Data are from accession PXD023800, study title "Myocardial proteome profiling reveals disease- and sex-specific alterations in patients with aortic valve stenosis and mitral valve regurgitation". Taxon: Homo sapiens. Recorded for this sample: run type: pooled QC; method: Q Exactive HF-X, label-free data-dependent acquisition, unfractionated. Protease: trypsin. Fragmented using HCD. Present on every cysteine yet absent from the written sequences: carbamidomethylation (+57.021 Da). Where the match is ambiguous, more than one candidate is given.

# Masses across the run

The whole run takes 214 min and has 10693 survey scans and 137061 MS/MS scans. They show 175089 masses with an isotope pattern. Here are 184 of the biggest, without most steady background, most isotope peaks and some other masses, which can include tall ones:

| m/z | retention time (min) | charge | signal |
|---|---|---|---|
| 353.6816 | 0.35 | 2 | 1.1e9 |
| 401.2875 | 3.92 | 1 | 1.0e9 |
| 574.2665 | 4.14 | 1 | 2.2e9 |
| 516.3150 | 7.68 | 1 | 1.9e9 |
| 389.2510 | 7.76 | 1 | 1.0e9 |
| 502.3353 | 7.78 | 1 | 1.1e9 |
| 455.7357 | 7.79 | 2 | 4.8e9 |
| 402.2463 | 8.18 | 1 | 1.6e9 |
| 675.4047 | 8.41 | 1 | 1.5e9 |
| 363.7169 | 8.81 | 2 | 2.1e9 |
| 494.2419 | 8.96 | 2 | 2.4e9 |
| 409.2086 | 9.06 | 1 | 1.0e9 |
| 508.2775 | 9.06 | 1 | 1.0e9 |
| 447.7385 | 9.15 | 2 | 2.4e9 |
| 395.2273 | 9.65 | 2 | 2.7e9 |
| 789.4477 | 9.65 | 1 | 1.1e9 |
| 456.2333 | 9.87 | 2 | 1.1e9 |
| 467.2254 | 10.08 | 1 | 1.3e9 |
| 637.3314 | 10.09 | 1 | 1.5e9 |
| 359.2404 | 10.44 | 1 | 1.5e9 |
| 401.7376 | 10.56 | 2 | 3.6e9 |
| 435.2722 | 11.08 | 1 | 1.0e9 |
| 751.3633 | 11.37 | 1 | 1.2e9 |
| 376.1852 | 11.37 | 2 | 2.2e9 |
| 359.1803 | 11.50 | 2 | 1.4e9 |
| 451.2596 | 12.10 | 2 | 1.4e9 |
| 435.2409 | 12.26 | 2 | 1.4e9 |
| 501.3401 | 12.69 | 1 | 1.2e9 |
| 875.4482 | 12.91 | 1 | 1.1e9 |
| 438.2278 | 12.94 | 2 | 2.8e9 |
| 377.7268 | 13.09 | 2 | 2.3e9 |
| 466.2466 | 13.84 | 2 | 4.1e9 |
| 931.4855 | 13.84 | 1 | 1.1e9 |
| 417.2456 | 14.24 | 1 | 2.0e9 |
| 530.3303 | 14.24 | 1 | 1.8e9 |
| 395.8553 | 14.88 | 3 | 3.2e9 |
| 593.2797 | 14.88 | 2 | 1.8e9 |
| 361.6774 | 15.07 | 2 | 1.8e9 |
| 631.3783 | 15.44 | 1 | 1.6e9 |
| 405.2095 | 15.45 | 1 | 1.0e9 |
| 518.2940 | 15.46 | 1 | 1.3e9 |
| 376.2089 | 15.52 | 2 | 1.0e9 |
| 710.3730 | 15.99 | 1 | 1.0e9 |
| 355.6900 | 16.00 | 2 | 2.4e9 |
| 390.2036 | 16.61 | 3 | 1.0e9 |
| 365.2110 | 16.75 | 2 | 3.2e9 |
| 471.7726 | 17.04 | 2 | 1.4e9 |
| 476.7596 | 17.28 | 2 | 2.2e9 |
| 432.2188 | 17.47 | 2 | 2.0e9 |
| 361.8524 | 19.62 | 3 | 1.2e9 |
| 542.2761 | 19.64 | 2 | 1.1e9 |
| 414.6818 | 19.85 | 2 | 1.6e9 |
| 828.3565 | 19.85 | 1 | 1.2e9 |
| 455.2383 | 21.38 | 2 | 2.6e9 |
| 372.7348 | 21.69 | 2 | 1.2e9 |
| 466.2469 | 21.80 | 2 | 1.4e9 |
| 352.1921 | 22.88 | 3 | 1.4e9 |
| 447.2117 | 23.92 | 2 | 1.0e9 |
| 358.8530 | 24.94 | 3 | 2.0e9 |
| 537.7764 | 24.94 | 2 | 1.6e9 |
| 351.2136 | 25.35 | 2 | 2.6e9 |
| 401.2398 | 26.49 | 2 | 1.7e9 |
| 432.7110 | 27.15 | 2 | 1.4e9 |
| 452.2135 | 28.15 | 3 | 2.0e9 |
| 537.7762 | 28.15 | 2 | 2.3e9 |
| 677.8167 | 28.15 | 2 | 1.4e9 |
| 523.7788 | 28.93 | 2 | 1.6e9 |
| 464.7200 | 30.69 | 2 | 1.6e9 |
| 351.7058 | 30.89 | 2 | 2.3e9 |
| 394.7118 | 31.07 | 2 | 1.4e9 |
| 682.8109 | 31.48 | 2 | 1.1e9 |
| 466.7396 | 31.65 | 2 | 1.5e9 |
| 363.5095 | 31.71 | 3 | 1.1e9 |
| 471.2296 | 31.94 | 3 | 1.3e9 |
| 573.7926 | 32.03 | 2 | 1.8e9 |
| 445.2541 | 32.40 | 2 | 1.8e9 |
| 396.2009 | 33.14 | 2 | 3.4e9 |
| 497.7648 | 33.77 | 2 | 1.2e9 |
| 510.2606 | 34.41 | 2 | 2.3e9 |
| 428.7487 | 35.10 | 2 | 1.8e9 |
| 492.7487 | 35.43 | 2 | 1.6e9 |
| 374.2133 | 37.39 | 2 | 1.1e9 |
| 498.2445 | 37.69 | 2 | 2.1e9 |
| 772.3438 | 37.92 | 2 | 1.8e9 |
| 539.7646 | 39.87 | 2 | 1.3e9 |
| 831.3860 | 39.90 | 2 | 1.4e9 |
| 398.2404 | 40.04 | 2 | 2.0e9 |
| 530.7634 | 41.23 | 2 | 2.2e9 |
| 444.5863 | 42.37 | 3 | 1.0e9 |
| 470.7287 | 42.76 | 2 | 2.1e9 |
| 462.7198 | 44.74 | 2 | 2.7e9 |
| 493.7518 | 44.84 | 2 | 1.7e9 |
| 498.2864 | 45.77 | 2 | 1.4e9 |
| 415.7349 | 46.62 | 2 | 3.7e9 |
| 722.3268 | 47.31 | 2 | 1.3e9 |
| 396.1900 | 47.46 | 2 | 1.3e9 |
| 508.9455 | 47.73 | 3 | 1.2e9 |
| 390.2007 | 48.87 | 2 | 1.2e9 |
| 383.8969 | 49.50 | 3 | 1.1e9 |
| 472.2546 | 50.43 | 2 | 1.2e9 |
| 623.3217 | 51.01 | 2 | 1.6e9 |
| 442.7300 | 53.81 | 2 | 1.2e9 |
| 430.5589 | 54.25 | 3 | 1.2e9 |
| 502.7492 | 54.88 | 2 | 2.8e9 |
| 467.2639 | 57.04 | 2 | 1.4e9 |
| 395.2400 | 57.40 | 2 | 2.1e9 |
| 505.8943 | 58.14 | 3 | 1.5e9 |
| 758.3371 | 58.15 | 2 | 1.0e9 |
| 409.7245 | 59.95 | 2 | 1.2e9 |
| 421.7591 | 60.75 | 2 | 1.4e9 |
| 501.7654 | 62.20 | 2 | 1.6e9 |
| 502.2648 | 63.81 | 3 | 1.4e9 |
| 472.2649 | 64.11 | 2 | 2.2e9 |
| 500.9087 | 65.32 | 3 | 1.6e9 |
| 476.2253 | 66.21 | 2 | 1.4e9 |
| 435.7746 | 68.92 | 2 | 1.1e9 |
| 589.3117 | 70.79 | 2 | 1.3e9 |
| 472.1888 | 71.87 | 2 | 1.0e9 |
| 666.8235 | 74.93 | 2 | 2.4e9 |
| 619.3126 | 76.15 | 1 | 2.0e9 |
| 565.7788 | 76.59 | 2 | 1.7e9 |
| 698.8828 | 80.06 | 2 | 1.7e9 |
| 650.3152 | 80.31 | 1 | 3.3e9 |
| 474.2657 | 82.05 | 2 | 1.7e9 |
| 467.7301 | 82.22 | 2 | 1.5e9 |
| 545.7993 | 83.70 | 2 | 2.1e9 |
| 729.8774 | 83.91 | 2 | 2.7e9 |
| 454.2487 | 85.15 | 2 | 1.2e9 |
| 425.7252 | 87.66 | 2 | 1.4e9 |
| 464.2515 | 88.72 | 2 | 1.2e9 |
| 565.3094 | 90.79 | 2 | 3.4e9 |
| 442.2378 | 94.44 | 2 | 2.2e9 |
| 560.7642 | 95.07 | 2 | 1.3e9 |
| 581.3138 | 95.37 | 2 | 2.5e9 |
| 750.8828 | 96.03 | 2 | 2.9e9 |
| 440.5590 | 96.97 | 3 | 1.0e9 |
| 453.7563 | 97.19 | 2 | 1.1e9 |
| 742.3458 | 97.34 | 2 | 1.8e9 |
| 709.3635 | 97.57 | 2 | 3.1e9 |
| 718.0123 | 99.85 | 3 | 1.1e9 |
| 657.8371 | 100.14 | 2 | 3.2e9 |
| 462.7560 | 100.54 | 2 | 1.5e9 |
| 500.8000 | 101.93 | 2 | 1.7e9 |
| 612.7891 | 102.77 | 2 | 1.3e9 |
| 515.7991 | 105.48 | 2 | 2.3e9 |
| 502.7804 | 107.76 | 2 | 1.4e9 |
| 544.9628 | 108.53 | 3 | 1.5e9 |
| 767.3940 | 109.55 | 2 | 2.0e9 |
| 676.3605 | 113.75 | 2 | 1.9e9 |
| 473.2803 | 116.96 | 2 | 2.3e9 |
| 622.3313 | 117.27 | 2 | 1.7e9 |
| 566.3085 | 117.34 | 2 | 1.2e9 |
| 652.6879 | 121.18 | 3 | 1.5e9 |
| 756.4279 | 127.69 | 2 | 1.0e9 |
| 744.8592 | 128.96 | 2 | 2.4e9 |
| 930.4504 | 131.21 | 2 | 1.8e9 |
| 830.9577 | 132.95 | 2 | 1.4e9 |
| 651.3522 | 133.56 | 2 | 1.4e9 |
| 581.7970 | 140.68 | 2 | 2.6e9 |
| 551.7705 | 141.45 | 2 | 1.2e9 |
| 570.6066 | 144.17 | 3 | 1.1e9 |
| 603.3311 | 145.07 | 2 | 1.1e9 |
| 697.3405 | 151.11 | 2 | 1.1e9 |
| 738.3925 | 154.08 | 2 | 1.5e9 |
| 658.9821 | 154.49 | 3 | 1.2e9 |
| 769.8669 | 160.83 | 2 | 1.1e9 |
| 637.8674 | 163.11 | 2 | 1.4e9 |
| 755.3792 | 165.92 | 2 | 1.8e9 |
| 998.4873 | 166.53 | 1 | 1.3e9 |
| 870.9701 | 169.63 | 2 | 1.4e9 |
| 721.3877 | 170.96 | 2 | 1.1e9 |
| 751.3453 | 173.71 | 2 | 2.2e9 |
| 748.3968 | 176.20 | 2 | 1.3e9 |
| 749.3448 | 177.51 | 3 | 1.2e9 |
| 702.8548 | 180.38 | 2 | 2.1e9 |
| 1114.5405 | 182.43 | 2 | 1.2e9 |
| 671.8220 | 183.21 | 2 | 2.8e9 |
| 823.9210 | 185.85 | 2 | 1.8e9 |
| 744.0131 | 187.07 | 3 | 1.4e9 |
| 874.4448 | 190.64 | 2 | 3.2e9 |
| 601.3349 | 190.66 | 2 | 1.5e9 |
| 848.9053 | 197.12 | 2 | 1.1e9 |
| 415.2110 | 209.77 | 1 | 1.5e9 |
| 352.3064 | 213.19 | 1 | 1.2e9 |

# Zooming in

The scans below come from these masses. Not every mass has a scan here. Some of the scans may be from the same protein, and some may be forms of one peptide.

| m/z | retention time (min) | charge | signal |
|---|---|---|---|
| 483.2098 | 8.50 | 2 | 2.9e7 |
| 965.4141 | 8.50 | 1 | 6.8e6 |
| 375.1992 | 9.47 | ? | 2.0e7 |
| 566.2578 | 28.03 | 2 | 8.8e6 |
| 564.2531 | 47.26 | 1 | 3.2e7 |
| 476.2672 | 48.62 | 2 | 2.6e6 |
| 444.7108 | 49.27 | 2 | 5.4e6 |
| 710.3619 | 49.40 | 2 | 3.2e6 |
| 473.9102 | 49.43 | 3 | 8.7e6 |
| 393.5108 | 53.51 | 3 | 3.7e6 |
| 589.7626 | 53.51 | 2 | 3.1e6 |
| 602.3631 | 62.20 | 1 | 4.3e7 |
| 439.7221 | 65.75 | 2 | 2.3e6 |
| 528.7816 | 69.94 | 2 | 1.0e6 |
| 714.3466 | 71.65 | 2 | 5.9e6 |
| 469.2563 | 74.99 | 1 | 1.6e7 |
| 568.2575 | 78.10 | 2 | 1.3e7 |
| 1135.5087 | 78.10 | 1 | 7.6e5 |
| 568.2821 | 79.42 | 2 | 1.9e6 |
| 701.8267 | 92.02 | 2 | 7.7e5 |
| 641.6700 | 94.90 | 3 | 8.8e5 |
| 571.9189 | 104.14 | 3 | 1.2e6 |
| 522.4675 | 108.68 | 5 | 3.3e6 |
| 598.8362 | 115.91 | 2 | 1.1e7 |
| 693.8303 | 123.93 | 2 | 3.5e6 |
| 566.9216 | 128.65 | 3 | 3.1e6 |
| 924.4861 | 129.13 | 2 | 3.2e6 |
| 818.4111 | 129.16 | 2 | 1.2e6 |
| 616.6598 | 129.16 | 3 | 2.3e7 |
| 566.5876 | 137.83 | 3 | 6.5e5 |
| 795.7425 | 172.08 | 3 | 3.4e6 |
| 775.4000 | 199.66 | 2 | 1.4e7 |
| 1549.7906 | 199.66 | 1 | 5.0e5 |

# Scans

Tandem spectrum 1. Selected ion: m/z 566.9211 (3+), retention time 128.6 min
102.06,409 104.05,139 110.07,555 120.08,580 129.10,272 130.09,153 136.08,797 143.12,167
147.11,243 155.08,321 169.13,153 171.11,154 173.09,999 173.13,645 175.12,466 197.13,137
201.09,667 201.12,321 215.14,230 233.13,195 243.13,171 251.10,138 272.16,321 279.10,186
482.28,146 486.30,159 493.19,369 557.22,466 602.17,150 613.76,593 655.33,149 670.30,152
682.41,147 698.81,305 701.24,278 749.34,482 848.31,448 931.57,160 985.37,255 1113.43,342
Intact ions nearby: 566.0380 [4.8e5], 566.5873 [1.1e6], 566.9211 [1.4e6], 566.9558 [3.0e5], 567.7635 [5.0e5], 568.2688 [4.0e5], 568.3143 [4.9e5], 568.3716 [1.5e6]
Ions assigned: 104.05 [immonium M], 110.07 [immonium H], 136.08 [immonium Y], 175.12 [y(1)], 233.13 [y(4)-NH3 2+], 251.10 [a(2)], 279.10 [b(2)], 482.28 [y(4)], 682.41 [y(6)]
Candidate: YDVMNDMM[+15.9949]SLGIHR as its M+1 isotope 20%; or YDVMNDM[+15.9949]MSLGIHR as its M+1 isotope 15%; or YDVM[+15.9949]NDMMSLGIHR as its M+1 isotope 15%
Localization is not certain.

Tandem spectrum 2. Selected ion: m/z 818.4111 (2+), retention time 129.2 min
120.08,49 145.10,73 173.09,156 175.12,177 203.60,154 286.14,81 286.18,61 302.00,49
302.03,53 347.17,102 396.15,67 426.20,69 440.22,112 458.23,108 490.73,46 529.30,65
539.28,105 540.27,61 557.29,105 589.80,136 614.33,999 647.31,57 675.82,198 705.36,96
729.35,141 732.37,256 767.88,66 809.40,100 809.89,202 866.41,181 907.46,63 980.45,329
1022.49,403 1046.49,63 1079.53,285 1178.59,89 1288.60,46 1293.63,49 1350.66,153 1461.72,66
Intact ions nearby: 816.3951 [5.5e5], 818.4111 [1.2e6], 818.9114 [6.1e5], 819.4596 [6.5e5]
Ions assigned: 145.10 [a(2)], 173.09 [b(2)], 175.12 [y(1)], 286.14 [int IGD], 286.18 [b(3)], 347.17 [y(3)], 440.22 [b(5)-H2O], 458.23 [b(5)], 490.73 [y(9) 2+], 529.30 [a(6)], 539.28 [b(6)-H2O], 540.27 [y(10) 2+], 557.29 [b(6)], 589.80 [y(11) 2+], 614.33 [y(6)], 647.31 [y(12) 2+], 675.82 [y(13) 2+], 729.35 [y(7)], 732.37 [y(14) 2+], 767.88 [y(15) 2+], 809.40 [parent-H2O 2+], 809.89 [parent-NH3 2+], 866.41 [y(8)], 907.46 [b(9)], 980.45 [y(9)], 1022.49 [b(10)], 1079.53 [y(10)], 1178.59 [y(11)], 1293.63 [y(12)]
Candidate: TAIGDVVNHDPAVGDR 99%

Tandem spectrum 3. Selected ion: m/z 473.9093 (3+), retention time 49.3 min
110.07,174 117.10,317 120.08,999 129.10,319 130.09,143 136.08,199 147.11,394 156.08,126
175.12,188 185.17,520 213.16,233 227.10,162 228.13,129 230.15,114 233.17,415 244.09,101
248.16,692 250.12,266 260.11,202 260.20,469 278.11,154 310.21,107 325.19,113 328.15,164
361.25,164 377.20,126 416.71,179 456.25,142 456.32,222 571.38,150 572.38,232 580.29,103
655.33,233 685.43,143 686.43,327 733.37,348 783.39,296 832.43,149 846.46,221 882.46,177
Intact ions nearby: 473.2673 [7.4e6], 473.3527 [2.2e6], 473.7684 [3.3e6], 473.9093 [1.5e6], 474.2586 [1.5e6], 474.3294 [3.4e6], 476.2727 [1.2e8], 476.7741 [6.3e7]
Ions assigned: 110.07 [immonium H], 120.08 [immonium F], 136.08 [immonium Y], 175.12 [y(1)], 233.17 [a(2)], 580.29 [y(9) 2+], 655.33 [y(5)], 783.39 [y(6)], 882.46 [y(7)]
Candidate: FLNYVQSQHQR 99%

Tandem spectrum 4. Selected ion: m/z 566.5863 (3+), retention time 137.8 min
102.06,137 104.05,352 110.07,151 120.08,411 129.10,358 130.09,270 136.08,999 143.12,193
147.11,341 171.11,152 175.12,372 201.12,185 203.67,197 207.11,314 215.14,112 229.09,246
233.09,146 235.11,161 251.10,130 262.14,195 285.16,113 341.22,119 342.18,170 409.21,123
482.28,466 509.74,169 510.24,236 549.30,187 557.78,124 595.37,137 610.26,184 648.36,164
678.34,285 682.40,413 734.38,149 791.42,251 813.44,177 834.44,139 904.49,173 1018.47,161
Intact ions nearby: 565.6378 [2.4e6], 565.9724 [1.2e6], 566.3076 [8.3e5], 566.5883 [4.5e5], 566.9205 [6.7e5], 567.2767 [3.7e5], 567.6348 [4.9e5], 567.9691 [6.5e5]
Ions assigned: 104.05 [immonium M], 110.07 [immonium H], 136.08 [immonium Y], 175.12 [y(1)], 251.10 [a(2)], 482.28 [y(4)], 595.37 [y(5)], 682.40 [y(6)], 813.44 [y(7)]
Candidate: YDVM[+15.9949]NDMMSLGIHR 55%; or YDVMNDM[+15.9949]MSLGIHR 30%
Localization is not certain.

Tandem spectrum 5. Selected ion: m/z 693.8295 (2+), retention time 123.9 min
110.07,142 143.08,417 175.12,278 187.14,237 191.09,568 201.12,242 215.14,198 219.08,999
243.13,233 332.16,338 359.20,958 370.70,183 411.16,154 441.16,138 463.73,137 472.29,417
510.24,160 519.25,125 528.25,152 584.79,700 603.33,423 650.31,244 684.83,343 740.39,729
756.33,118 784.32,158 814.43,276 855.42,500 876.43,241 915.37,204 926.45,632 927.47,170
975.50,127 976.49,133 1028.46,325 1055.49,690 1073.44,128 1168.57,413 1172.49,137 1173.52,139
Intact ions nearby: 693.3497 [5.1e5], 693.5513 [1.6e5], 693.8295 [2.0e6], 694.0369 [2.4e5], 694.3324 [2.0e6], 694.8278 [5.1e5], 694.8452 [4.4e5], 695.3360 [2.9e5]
Ions assigned: 110.07 [immonium H], 175.12 [y(1)], 191.09 [a(2)], 215.14 [int LE-CO], 219.08 [b(2)], 243.13 [int LE], 332.16 [b(3)], 359.20 [y(3)], 370.70 [y(6) 2+], 463.73 [y(8) 2+], 472.29 [y(4)], 519.25 [y(9)-H2O 2+], 528.25 [y(9) 2+], 584.79 [y(10) 2+], 603.33 [y(5)], 650.31 [y(11) 2+], 684.83 [parent-H2O 2+], 740.39 [y(6)], 756.33 [a(7)], 784.32 [b(7)], 855.42 [y(7)], 915.37 [b(8)], 926.45 [y(8)], 1028.46 [b(9)], 1055.49 [y(9)], 1168.57 [y(10)]
Candidate: SMLEADHMLPSR 99%

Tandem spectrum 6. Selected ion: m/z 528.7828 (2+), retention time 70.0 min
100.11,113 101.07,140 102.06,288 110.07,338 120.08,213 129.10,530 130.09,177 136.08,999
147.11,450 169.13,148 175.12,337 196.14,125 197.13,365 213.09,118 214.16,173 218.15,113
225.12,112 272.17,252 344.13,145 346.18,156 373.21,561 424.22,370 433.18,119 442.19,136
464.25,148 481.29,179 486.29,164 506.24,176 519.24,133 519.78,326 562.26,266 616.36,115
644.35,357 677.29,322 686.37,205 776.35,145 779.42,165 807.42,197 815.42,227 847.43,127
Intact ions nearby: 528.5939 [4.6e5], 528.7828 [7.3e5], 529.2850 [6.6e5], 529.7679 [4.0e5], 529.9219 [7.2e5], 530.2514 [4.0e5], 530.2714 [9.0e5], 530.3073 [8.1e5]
Ions assigned: 101.07 [a(1)], 102.06 [immonium E], 129.10 [y(1)-H2O], 130.09 [y(1)-NH3], 147.11 [y(1)], 214.16 [a(2)], 225.12 [b(2)-NH3], 373.21 [y(3)], 424.22 [b(4)-H2O], 486.29 [y(4)], 519.78 [parent-H2O 2+], 686.37 [y(6)], 815.42 [y(7)]
Candidate: QLEAELPEK 99%

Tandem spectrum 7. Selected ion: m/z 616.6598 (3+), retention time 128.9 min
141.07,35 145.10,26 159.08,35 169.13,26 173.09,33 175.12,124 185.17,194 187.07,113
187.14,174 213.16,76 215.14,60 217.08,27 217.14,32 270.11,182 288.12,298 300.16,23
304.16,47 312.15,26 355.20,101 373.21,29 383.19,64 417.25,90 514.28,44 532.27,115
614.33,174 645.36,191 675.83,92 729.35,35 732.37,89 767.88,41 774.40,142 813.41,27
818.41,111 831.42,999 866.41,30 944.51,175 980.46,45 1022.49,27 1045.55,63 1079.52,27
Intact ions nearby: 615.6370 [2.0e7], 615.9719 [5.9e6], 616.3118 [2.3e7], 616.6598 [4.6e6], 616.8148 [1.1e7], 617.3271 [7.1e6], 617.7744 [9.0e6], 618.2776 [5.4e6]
Relative to scan 2, the neutral mass is about 212.15 Da heavier. Shared peaks include scan 2's y(6), y(7), y(8), y(9), y(10), y(13) 2+, y(14) 2+ and y(15) 2+.
Ions assigned: 175.12 [y(1)], 185.17 [a(2)], 213.16 [b(2)], 383.19 [int DPAV], 614.33 [y(6)], 675.83 [y(13) 2+], 729.35 [y(7)], 732.37 [y(14) 2+], 767.88 [y(15) 2+], 818.41 [y(16) 2+], 866.41 [y(8)], 980.46 [y(9)], 1079.52 [y(10)]
Candidate: LVTAIGDVVNHDPAVGDR 99%
Likely co-fragmented peptide: ADTLGELDLER/2 at m/z 616.31, with 187.07 [b(2)], 288.12 [b(3)], 304.16 [y(2)], 417.25 [y(3)], 532.27 [y(4)], 645.36 [y(5)], 774.40 [y(6)], 831.42 [y(7)], 944.51 [y(8)], 1045.55 [y(9)]

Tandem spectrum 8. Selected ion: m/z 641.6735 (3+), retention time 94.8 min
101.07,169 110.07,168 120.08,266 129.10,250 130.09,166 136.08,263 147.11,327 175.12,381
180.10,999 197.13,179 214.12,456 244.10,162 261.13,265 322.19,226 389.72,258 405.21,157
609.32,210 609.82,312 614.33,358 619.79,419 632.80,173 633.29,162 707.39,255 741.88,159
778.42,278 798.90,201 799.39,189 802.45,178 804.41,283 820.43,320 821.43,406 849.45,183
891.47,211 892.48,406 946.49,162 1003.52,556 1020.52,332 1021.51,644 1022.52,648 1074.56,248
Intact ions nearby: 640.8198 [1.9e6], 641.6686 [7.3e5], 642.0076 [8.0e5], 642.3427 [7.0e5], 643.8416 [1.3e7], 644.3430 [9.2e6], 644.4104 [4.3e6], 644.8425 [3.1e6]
Ions assigned: 101.07 [immonium Q], 110.07 [immonium H], 175.12 [y(1)], 214.12 [int AAA], 322.19 [b(3)], 389.72 [b(8) 2+], 405.21 [y(3)], 707.39 [b(7)], 741.88 [y(16)-H2O 2+], 778.42 [b(8)], 802.45 [y(7)], 849.45 [b(9)], 946.49 [y(9)], 1003.52 [y(10)], 1074.56 [y(11)]
Candidate: AHLTVGQAAAGGSGNLLTER 90%

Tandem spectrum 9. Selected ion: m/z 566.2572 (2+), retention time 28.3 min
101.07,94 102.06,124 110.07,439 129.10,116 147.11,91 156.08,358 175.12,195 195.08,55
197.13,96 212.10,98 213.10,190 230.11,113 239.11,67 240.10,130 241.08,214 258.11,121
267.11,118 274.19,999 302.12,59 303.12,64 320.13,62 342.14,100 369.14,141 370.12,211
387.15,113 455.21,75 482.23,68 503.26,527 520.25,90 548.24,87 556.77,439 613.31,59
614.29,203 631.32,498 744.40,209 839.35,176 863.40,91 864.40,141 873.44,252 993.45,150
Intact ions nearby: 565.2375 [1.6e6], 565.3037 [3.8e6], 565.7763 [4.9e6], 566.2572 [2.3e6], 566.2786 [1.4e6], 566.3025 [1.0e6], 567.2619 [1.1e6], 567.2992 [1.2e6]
Ions assigned: 102.06 [immonium E], 110.07 [immonium H], 175.12 [y(1)], 239.11 [a(2)], 267.11 [b(2)], 864.40 [y(7)], 993.45 [y(8)]
Candidate: HEGMSERER as its M+1 isotope 50%

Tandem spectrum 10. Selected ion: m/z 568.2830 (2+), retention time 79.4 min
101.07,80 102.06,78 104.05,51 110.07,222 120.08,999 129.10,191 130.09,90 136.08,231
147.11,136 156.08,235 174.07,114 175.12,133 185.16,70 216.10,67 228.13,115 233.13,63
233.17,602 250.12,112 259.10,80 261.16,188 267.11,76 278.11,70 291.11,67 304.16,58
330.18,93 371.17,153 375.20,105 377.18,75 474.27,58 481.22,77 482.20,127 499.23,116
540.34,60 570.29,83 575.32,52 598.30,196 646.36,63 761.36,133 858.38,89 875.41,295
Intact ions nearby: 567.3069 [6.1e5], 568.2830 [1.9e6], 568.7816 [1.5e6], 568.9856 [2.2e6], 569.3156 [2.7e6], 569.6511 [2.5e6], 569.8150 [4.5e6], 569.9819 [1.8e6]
Against scan 3, the neutral mass is about 284.15 Da lighter. Shifted by that mass: scan 3's y(5) to 371.17 (y(3) here), y(6) to 499.23 (y(4) here), y(7) to 598.30 (y(5) here).
Ions assigned: 101.07 [immonium Q], 110.07 [immonium H], 120.08 [immonium F], 136.08 [immonium Y], 156.08 [y(1)], 216.10 [int QS], 228.13 [int LN], 233.17 [a(2)], 250.12 [y(4) 2+], 261.16 [b(2)], 267.11 [y(2)-NH3], 278.11 [int NY], 371.17 [y(3)], 375.20 [b(3)], 377.18 [int NYV], 481.22 [y(4)-H2O], 482.20 [y(4)-NH3], 499.23 [y(4)], 598.30 [y(5)], 761.36 [y(6)], 858.38 [y(7)-NH3], 875.41 [y(7)]
Candidate: FLNYVQSQH 99%

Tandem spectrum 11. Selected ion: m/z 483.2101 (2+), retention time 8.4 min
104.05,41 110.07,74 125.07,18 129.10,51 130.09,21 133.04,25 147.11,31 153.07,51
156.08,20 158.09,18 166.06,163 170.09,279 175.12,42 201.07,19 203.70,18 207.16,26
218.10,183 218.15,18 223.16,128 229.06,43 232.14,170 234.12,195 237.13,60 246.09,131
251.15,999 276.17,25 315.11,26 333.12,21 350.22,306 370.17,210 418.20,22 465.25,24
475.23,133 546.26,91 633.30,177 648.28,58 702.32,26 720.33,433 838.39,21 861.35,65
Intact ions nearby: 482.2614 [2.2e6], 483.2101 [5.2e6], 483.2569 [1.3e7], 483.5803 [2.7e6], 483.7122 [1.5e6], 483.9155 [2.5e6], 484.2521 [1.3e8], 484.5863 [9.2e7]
Ions assigned: 104.05 [immonium M], 158.09 [y(1)-NH3], 175.12 [y(1)], 218.10 [a(2)], 229.06 [b(2)-NH3], 232.14 [y(2)], 246.09 [b(2)], 315.11 [b(3)-H2O], 333.12 [b(3)], 418.20 [y(4)], 475.23 [y(5)], 546.26 [y(6)], 633.30 [y(7)], 702.32 [y(8)-H2O], 720.33 [y(8)]
Candidate: NMSSAGADGR 99%

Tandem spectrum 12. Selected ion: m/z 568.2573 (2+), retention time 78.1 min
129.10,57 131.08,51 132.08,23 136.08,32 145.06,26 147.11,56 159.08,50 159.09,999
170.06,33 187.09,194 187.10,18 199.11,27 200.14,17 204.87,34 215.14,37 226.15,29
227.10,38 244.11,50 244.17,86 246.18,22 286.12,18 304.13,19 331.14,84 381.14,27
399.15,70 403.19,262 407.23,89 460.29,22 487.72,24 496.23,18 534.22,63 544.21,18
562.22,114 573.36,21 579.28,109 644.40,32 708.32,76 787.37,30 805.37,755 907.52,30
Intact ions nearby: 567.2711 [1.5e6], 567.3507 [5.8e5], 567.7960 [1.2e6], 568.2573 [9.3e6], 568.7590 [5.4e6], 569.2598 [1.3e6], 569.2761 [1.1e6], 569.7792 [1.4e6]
Ions assigned: 129.10 [y(1)-H2O], 136.08 [immonium Y], 145.06 [b(2)], 147.11 [y(1)], 159.09 [immonium W], 199.11 [int PE-CO], 226.15 [y(2)-H2O], 227.10 [int PE], 244.11 [int GW], 244.17 [y(2)], 331.14 [b(3)], 399.15 [int PEGD], 403.19 [y(7) 2+], 407.23 [y(3)], 487.72 [y(8)-NH3 2+], 496.23 [y(8) 2+], 562.22 [int PEGDY], 579.28 [y(5)], 708.32 [y(6)], 787.37 [y(7)-H2O], 805.37 [y(7)]
Candidate: SGWPEGDYPK 99%

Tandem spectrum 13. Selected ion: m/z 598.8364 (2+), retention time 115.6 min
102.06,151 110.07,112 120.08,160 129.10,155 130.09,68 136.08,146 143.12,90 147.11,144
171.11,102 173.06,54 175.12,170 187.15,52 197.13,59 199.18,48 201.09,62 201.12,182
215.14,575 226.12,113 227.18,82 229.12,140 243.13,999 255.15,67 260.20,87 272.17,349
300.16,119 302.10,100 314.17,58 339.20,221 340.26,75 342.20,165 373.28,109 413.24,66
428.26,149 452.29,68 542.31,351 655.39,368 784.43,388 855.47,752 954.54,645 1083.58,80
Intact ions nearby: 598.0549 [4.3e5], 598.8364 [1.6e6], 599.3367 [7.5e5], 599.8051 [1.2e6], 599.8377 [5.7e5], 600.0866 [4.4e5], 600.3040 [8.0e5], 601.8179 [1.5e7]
Ions assigned: 102.06 [immonium E], 143.12 [int VA-CO], 171.11 [int VA], 175.12 [y(1)], 197.13 [int VP], 201.09 [int AE], 201.12 [int EV-CO], 215.14 [a(2)], 229.12 [int EV], 243.13 [b(2)], 255.15 [y(2)-NH3], 272.17 [y(2)], 300.16 [int EVA], 314.17 [int AEL], 342.20 [b(3)], 413.24 [b(4)], 428.26 [y(4)], 542.31 [y(5)], 655.39 [y(6)], 784.43 [y(7)], 855.47 [y(8)], 954.54 [y(9)], 1083.58 [y(10)]
Candidate: LEVAELNGVPR 99%

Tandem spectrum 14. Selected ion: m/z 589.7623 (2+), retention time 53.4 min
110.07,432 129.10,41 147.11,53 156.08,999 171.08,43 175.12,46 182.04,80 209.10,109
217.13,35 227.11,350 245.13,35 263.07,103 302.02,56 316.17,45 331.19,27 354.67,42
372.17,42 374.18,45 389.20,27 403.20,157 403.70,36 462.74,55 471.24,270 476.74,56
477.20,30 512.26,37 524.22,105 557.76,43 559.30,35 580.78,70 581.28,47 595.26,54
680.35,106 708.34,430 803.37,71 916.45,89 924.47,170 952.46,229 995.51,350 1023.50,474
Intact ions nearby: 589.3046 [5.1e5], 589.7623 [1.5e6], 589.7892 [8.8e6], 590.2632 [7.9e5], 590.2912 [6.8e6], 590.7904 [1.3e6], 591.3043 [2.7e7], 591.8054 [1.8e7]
Ions assigned: 110.07 [immonium H], 129.10 [y(1)-H2O], 147.11 [y(1)], 263.07 [b(2)], 471.24 [y(4)-NH3], 557.76 [parent-CH4SO 2+], 559.30 [y(5)], 803.37 [y(7)], 916.45 [y(8)]
Candidate: DM[+15.9949]IEDAGFHK 90%

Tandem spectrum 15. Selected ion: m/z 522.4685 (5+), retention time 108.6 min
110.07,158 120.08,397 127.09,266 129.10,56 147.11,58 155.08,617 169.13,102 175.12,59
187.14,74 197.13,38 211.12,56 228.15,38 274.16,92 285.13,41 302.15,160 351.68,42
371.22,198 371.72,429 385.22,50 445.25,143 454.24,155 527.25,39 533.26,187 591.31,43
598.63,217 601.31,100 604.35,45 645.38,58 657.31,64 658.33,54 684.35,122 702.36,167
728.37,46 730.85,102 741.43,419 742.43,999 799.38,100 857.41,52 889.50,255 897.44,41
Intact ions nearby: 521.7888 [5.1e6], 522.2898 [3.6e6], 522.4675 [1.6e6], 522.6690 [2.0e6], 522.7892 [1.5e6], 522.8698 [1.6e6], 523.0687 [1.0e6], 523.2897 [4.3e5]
Ions assigned: 110.07 [immonium H], 120.08 [immonium F], 129.10 [y(1)-H2O], 147.11 [y(1)], 211.12 [b(2)-NH3], 228.15 [b(2)], 351.68 [b(6) 2+], 385.22 [y(4)-H2O], 454.24 [b(4)], 533.26 [y(14) 3+], 591.31 [y(6)], 598.63 [y(16) 3+], 601.31 [b(5)], 657.31 [y(12) 2+], 684.35 [b(6)-H2O], 702.36 [b(6)], 728.37 [y(7)], 730.85 [y(13) 2+], 799.38 [y(14) 2+], 857.41 [y(8)], 897.44 [y(16) 2+]
Candidate: ARPEFTLPVHFYGHVEHTSQGAK 99%

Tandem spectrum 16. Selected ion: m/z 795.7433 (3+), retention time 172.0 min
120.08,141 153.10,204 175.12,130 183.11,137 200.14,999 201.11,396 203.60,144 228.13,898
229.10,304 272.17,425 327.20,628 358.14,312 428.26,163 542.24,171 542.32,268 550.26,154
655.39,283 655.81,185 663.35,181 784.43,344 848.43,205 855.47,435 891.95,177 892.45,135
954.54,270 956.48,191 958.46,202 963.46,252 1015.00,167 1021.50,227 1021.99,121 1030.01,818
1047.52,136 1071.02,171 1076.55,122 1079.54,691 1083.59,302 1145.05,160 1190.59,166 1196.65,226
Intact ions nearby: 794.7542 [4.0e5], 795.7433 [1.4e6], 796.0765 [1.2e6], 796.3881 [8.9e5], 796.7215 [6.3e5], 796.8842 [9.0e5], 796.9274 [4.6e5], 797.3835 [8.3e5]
Relative to scan 13, this peptide measures about 1188.55 Da heavier. Recurring here: scan 13's y(1), y(2), y(4), y(6), y(7), y(8), y(9) and y(10).
Ions assigned: 120.08 [immonium F], 175.12 [y(1)], 200.14 [a(2)], 228.13 [b(2)], 272.17 [y(2)], 327.20 [b(3)], 428.26 [y(4)], 655.39 [y(6)], 784.43 [y(7)], 855.47 [y(8)], 891.95 [y(16) 2+], 954.54 [y(9)], 956.48 [y(17) 2+], 1021.50 [y(18)-NH3 2+], 1030.01 [y(18) 2+], 1071.02 [y(19)-NH3 2+], 1079.54 [y(19) 2+], 1083.59 [y(10)], 1196.65 [y(11)]
Candidate: NLVFEDNDNKLEVAELNGVPR 99%

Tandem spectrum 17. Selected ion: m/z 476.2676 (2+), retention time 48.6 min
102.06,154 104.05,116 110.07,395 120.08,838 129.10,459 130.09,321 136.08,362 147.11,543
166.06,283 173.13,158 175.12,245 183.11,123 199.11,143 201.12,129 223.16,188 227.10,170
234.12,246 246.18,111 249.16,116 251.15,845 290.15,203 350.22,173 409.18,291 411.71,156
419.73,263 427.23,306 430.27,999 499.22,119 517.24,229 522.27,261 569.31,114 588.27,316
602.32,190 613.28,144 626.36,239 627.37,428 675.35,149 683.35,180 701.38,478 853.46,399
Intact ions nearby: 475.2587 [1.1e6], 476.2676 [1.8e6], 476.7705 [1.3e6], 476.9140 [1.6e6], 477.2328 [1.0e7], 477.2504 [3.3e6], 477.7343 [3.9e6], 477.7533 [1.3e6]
Ions assigned: 110.07 [immonium H], 129.10 [y(1)-H2O], 130.09 [y(1)-NH3], 147.11 [y(1)], 223.16 [a(2)], 246.18 [y(2)], 251.15 [b(2)], 350.22 [b(3)], 409.18 [int HVGD], 419.73 [y(8) 2+], 430.27 [y(4)], 522.27 [b(5)], 602.32 [y(6)], 701.38 [y(7)]
Candidate: LHVGDPSVK 99%

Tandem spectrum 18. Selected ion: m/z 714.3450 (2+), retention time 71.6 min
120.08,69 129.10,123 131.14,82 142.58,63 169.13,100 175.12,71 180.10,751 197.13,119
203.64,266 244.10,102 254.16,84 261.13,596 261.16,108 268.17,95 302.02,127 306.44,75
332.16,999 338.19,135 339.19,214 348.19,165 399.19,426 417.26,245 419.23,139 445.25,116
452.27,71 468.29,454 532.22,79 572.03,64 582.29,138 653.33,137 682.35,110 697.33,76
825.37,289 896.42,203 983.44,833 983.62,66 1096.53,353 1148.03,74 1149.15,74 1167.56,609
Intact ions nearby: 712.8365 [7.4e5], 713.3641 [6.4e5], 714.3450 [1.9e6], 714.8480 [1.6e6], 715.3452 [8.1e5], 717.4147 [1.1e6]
Ions assigned: 129.10 [y(1)-H2O], 197.13 [b(2)-CH4SO], 261.13 [b(2)], 261.16 [y(2)], 268.17 [b(3)-CH4SO], 332.16 [b(3)], 348.19 [y(3)], 417.26 [a(4)], 419.23 [y(4)], 445.25 [b(4)], 582.29 [y(5)], 653.33 [y(6)], 682.35 [parent-CH4SO 2+], 825.37 [y(8)], 896.42 [y(9)], 983.44 [y(10)], 1096.53 [y(11)], 1167.56 [y(12)]
Candidate: IM[+15.9949]AISAGDAYASNK 99%

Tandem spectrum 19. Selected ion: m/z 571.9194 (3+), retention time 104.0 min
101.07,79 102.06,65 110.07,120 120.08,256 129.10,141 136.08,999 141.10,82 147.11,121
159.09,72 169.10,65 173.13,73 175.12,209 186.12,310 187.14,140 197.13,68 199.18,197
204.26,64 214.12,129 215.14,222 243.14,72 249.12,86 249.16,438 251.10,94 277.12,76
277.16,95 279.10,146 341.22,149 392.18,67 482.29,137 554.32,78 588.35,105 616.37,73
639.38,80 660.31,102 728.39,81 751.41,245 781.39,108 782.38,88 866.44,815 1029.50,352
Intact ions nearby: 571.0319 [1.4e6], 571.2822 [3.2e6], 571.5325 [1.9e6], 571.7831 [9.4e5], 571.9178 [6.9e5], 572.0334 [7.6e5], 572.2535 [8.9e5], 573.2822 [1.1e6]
Ions assigned: 110.07 [immonium H], 136.08 [immonium Y], 175.12 [y(1)], 251.10 [a(2)], 279.10 [b(2)], 482.29 [y(4)]
Candidate: YDVM[+15.9949]NDMM[+15.9949]SLGIHR 25%; or YDVMNDM[+15.9949]M[+15.9949]SLGIHR 20%; or YDVM[+15.9949]NDM[+15.9949]MSLGIHR 15%
Localization is not certain.
Likely co-fragmented peptide: IYDYNSVIR/2 at m/z 571.80, with 277.16 [b(2)], 392.18 [b(3)], 751.41 [y(6)], 866.44 [y(7)], 1029.50 [y(8)]

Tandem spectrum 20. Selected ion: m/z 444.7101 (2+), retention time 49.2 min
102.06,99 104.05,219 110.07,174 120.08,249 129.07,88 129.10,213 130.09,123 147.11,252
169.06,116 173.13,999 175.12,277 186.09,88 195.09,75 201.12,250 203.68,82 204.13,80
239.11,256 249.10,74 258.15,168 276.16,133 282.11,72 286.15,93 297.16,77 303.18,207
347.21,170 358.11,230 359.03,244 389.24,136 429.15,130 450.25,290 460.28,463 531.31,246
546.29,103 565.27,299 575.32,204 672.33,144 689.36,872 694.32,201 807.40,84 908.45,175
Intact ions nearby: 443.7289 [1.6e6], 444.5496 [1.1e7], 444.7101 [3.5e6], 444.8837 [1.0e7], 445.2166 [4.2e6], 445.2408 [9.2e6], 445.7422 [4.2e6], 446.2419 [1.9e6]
Ions assigned: none
Candidate: unknown
Several fragments fit a peptide of similar m/z: GQTHTLEDFQR/3 at m/z 444.55, with 175.12 [y(1)], 186.09 [b(2)], 303.18 [y(2)], 450.25 [y(3)], 565.27 [y(4)], 694.32 [y(5)], 807.40 [y(6)], 908.45 [y(7)]

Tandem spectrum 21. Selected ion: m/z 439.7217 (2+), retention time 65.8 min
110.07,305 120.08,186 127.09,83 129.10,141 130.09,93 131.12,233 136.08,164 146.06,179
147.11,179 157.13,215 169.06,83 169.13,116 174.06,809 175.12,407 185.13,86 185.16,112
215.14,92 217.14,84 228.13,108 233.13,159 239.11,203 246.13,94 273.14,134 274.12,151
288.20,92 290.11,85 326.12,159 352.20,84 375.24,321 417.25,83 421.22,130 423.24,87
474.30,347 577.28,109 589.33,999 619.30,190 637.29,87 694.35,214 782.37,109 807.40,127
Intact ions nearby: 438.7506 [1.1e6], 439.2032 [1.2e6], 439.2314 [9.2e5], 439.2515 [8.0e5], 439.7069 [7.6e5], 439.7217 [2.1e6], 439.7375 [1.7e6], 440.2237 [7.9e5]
Ions assigned: 175.12 [y(1)], 290.11 [b(2)], 375.24 [y(3)], 474.30 [y(4)], 589.33 [y(5)], 807.40 [y(6)]
Candidate: AW[+31.9898]DVTVR 90%

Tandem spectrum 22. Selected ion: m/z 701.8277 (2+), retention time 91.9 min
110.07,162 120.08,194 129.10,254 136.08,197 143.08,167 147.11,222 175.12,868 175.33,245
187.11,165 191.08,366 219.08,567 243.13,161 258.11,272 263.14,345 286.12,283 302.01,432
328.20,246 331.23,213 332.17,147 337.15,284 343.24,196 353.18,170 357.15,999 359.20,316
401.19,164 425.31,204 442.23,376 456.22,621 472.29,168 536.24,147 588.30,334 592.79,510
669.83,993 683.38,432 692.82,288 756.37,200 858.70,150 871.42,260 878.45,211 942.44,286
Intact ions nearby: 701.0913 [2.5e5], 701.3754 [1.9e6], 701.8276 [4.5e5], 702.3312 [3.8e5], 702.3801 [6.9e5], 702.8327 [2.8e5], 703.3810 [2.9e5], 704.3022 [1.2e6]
Relative to scan 5, the neutral mass is about 16.00 Da heavier. Recurring here: scan 5's b(2), b(3), y(1), y(3) and y(4). Moved by the same mass, divided by the ion's charge: that scan's y(6) to 756.37, y(7) to 871.42, y(8) to 942.44, y(9) 2+ to 536.24, y(10) 2+ to 592.79.
Ions assigned: 110.07 [immonium H], 175.12 [y(1)], 191.08 [a(2)], 219.08 [b(2)], 332.17 [b(3)], 359.20 [y(3)], 472.29 [y(4)], 536.24 [y(9) 2+], 592.79 [y(10) 2+], 669.83 [parent-CH4SO 2+], 692.82 [parent-H2O 2+], 756.37 [y(6)], 871.42 [y(7)], 878.45 [y(8)-CH4SO], 942.44 [y(8)]
Candidate: SMLEADHM[+15.9949]LPSR 98%

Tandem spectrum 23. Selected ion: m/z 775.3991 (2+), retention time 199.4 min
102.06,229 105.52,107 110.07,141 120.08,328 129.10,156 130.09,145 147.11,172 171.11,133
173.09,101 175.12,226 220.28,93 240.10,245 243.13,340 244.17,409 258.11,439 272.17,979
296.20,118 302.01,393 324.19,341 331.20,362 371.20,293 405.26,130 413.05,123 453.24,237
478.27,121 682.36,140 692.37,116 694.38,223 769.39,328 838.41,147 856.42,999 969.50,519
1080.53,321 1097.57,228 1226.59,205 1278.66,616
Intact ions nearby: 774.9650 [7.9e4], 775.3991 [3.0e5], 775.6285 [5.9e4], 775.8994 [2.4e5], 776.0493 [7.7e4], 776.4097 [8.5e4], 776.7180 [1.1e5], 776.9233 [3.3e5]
Ions assigned: 102.06 [immonium E], 120.08 [immonium F], 129.10 [y(1)-H2O], 130.09 [y(1)-NH3], 147.11 [y(1)], 240.10 [int EQ-H2O], 243.13 [int IE], 244.17 [y(2)], 258.11 [int EQ], 296.20 [a(3)], 324.19 [b(3)], 331.20 [y(3)], 371.20 [int IEQ], 453.24 [b(4)], 478.27 [y(4)], 682.36 [y(6)], 694.38 [b(6)], 769.39 [y(7)], 838.41 [y(8)-H2O], 856.42 [y(8)], 969.50 [y(9)], 1080.53 [y(10)-NH3], 1097.57 [y(10)]
Candidate: [-17.0265]-QVIEQLSSGFFSPK 99%

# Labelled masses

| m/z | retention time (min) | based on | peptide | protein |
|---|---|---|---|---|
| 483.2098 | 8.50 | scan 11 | NMSSAGADGR | PKP2 |
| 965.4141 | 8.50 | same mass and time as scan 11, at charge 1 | NMSSAGADGR | PKP2 |
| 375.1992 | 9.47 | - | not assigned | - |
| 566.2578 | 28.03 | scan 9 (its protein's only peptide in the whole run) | HEGMSERER as its M+1 isotope (uncertain) | RILPL1, if the peptide is right (rests on one peptide) |
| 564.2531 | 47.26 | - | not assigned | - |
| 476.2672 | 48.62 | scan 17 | LHVGDPSVK | PKP2 |
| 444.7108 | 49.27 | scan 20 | not assigned | - |
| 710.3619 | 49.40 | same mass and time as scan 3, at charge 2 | FLNYVQSQHQR | COQ5 |
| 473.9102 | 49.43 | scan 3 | FLNYVQSQHQR | COQ5 |
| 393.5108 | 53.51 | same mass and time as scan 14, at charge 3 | DM[+15.9949]IEDAGFHK | COQ5 |
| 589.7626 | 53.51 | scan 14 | DM[+15.9949]IEDAGFHK | COQ5 |
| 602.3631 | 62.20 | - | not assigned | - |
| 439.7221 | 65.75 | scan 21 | AW[+31.9898]DVTVR | PYGM |
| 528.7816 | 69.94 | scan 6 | QLEAELPEK | PKP2 |
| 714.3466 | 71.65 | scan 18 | IM[+15.9949]AISAGDAYASNK | PKP2 |
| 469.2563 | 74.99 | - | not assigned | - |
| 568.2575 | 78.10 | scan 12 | SGWPEGDYPK | PKP2 |
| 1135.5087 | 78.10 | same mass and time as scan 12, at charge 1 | SGWPEGDYPK | PKP2 |
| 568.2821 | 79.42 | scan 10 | FLNYVQSQH | COQ5 |
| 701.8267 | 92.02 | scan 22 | SMLEADHM[+15.9949]LPSR | PKP2 |
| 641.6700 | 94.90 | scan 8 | AHLTVGQAAAGGSGNLLTER | PKP2 |
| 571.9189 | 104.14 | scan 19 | YDVM[+15.9949]NDMM[+15.9949]SLGIHR (only a guess) | COQ5, if the peptide is right |
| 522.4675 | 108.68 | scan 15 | ARPEFTLPVHFYGHVEHTSQGAK | PYGM |
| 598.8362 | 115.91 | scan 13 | LEVAELNGVPR | PKP2 |
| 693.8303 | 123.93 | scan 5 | SMLEADHMLPSR | PKP2 |
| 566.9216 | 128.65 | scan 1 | YDVMNDMM[+15.9949]SLGIHR as its M+1 isotope (only a guess) | COQ5, if the peptide is right |
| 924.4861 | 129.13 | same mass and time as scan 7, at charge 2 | LVTAIGDVVNHDPAVGDR | PYGM |
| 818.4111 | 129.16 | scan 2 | TAIGDVVNHDPAVGDR | PYGM |
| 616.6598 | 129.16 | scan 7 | LVTAIGDVVNHDPAVGDR | PYGM |
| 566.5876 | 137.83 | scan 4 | YDVM[+15.9949]NDMMSLGIHR (site uncertain) | COQ5 |
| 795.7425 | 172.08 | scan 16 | NLVFEDNDNKLEVAELNGVPR | PKP2 |
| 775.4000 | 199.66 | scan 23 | [-17.0265]-QVIEQLSSGFFSPK | PYGM |
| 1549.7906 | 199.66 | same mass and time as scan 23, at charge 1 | [-17.0265]-QVIEQLSSGFFSPK | PYGM |

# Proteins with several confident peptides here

- Scans 2, 7, 15, 21 and 23: 5 peptides of Glycogen phosphorylase, muscle form (PYGM, P11217). These scans cover residues 193-215, 365-371, 623-640 and 741-754 of its 842 residues.
- Scans 3, 4, 10 and 14: 4 peptides of 2-methoxy-6-polyprenyl-1,4-benzoquinol methylase, mitochondrial (COQ5, Q5HYK3). These scans cover residues 79-92, 124-134 and 299-308 of its 327 residues. Scans 1 and 19 may belong here too.
- Scans 5, 6, 8, 11, 12, 13, 16, 17, 18 and 22: 9 peptides of Plakophilin-2 (PKP2, Q99959). These scans cover residues 317-336, 358-369, 421-441, 536-545, 564-573, 617-625, 738-746 and 822-835 of its 881 residues.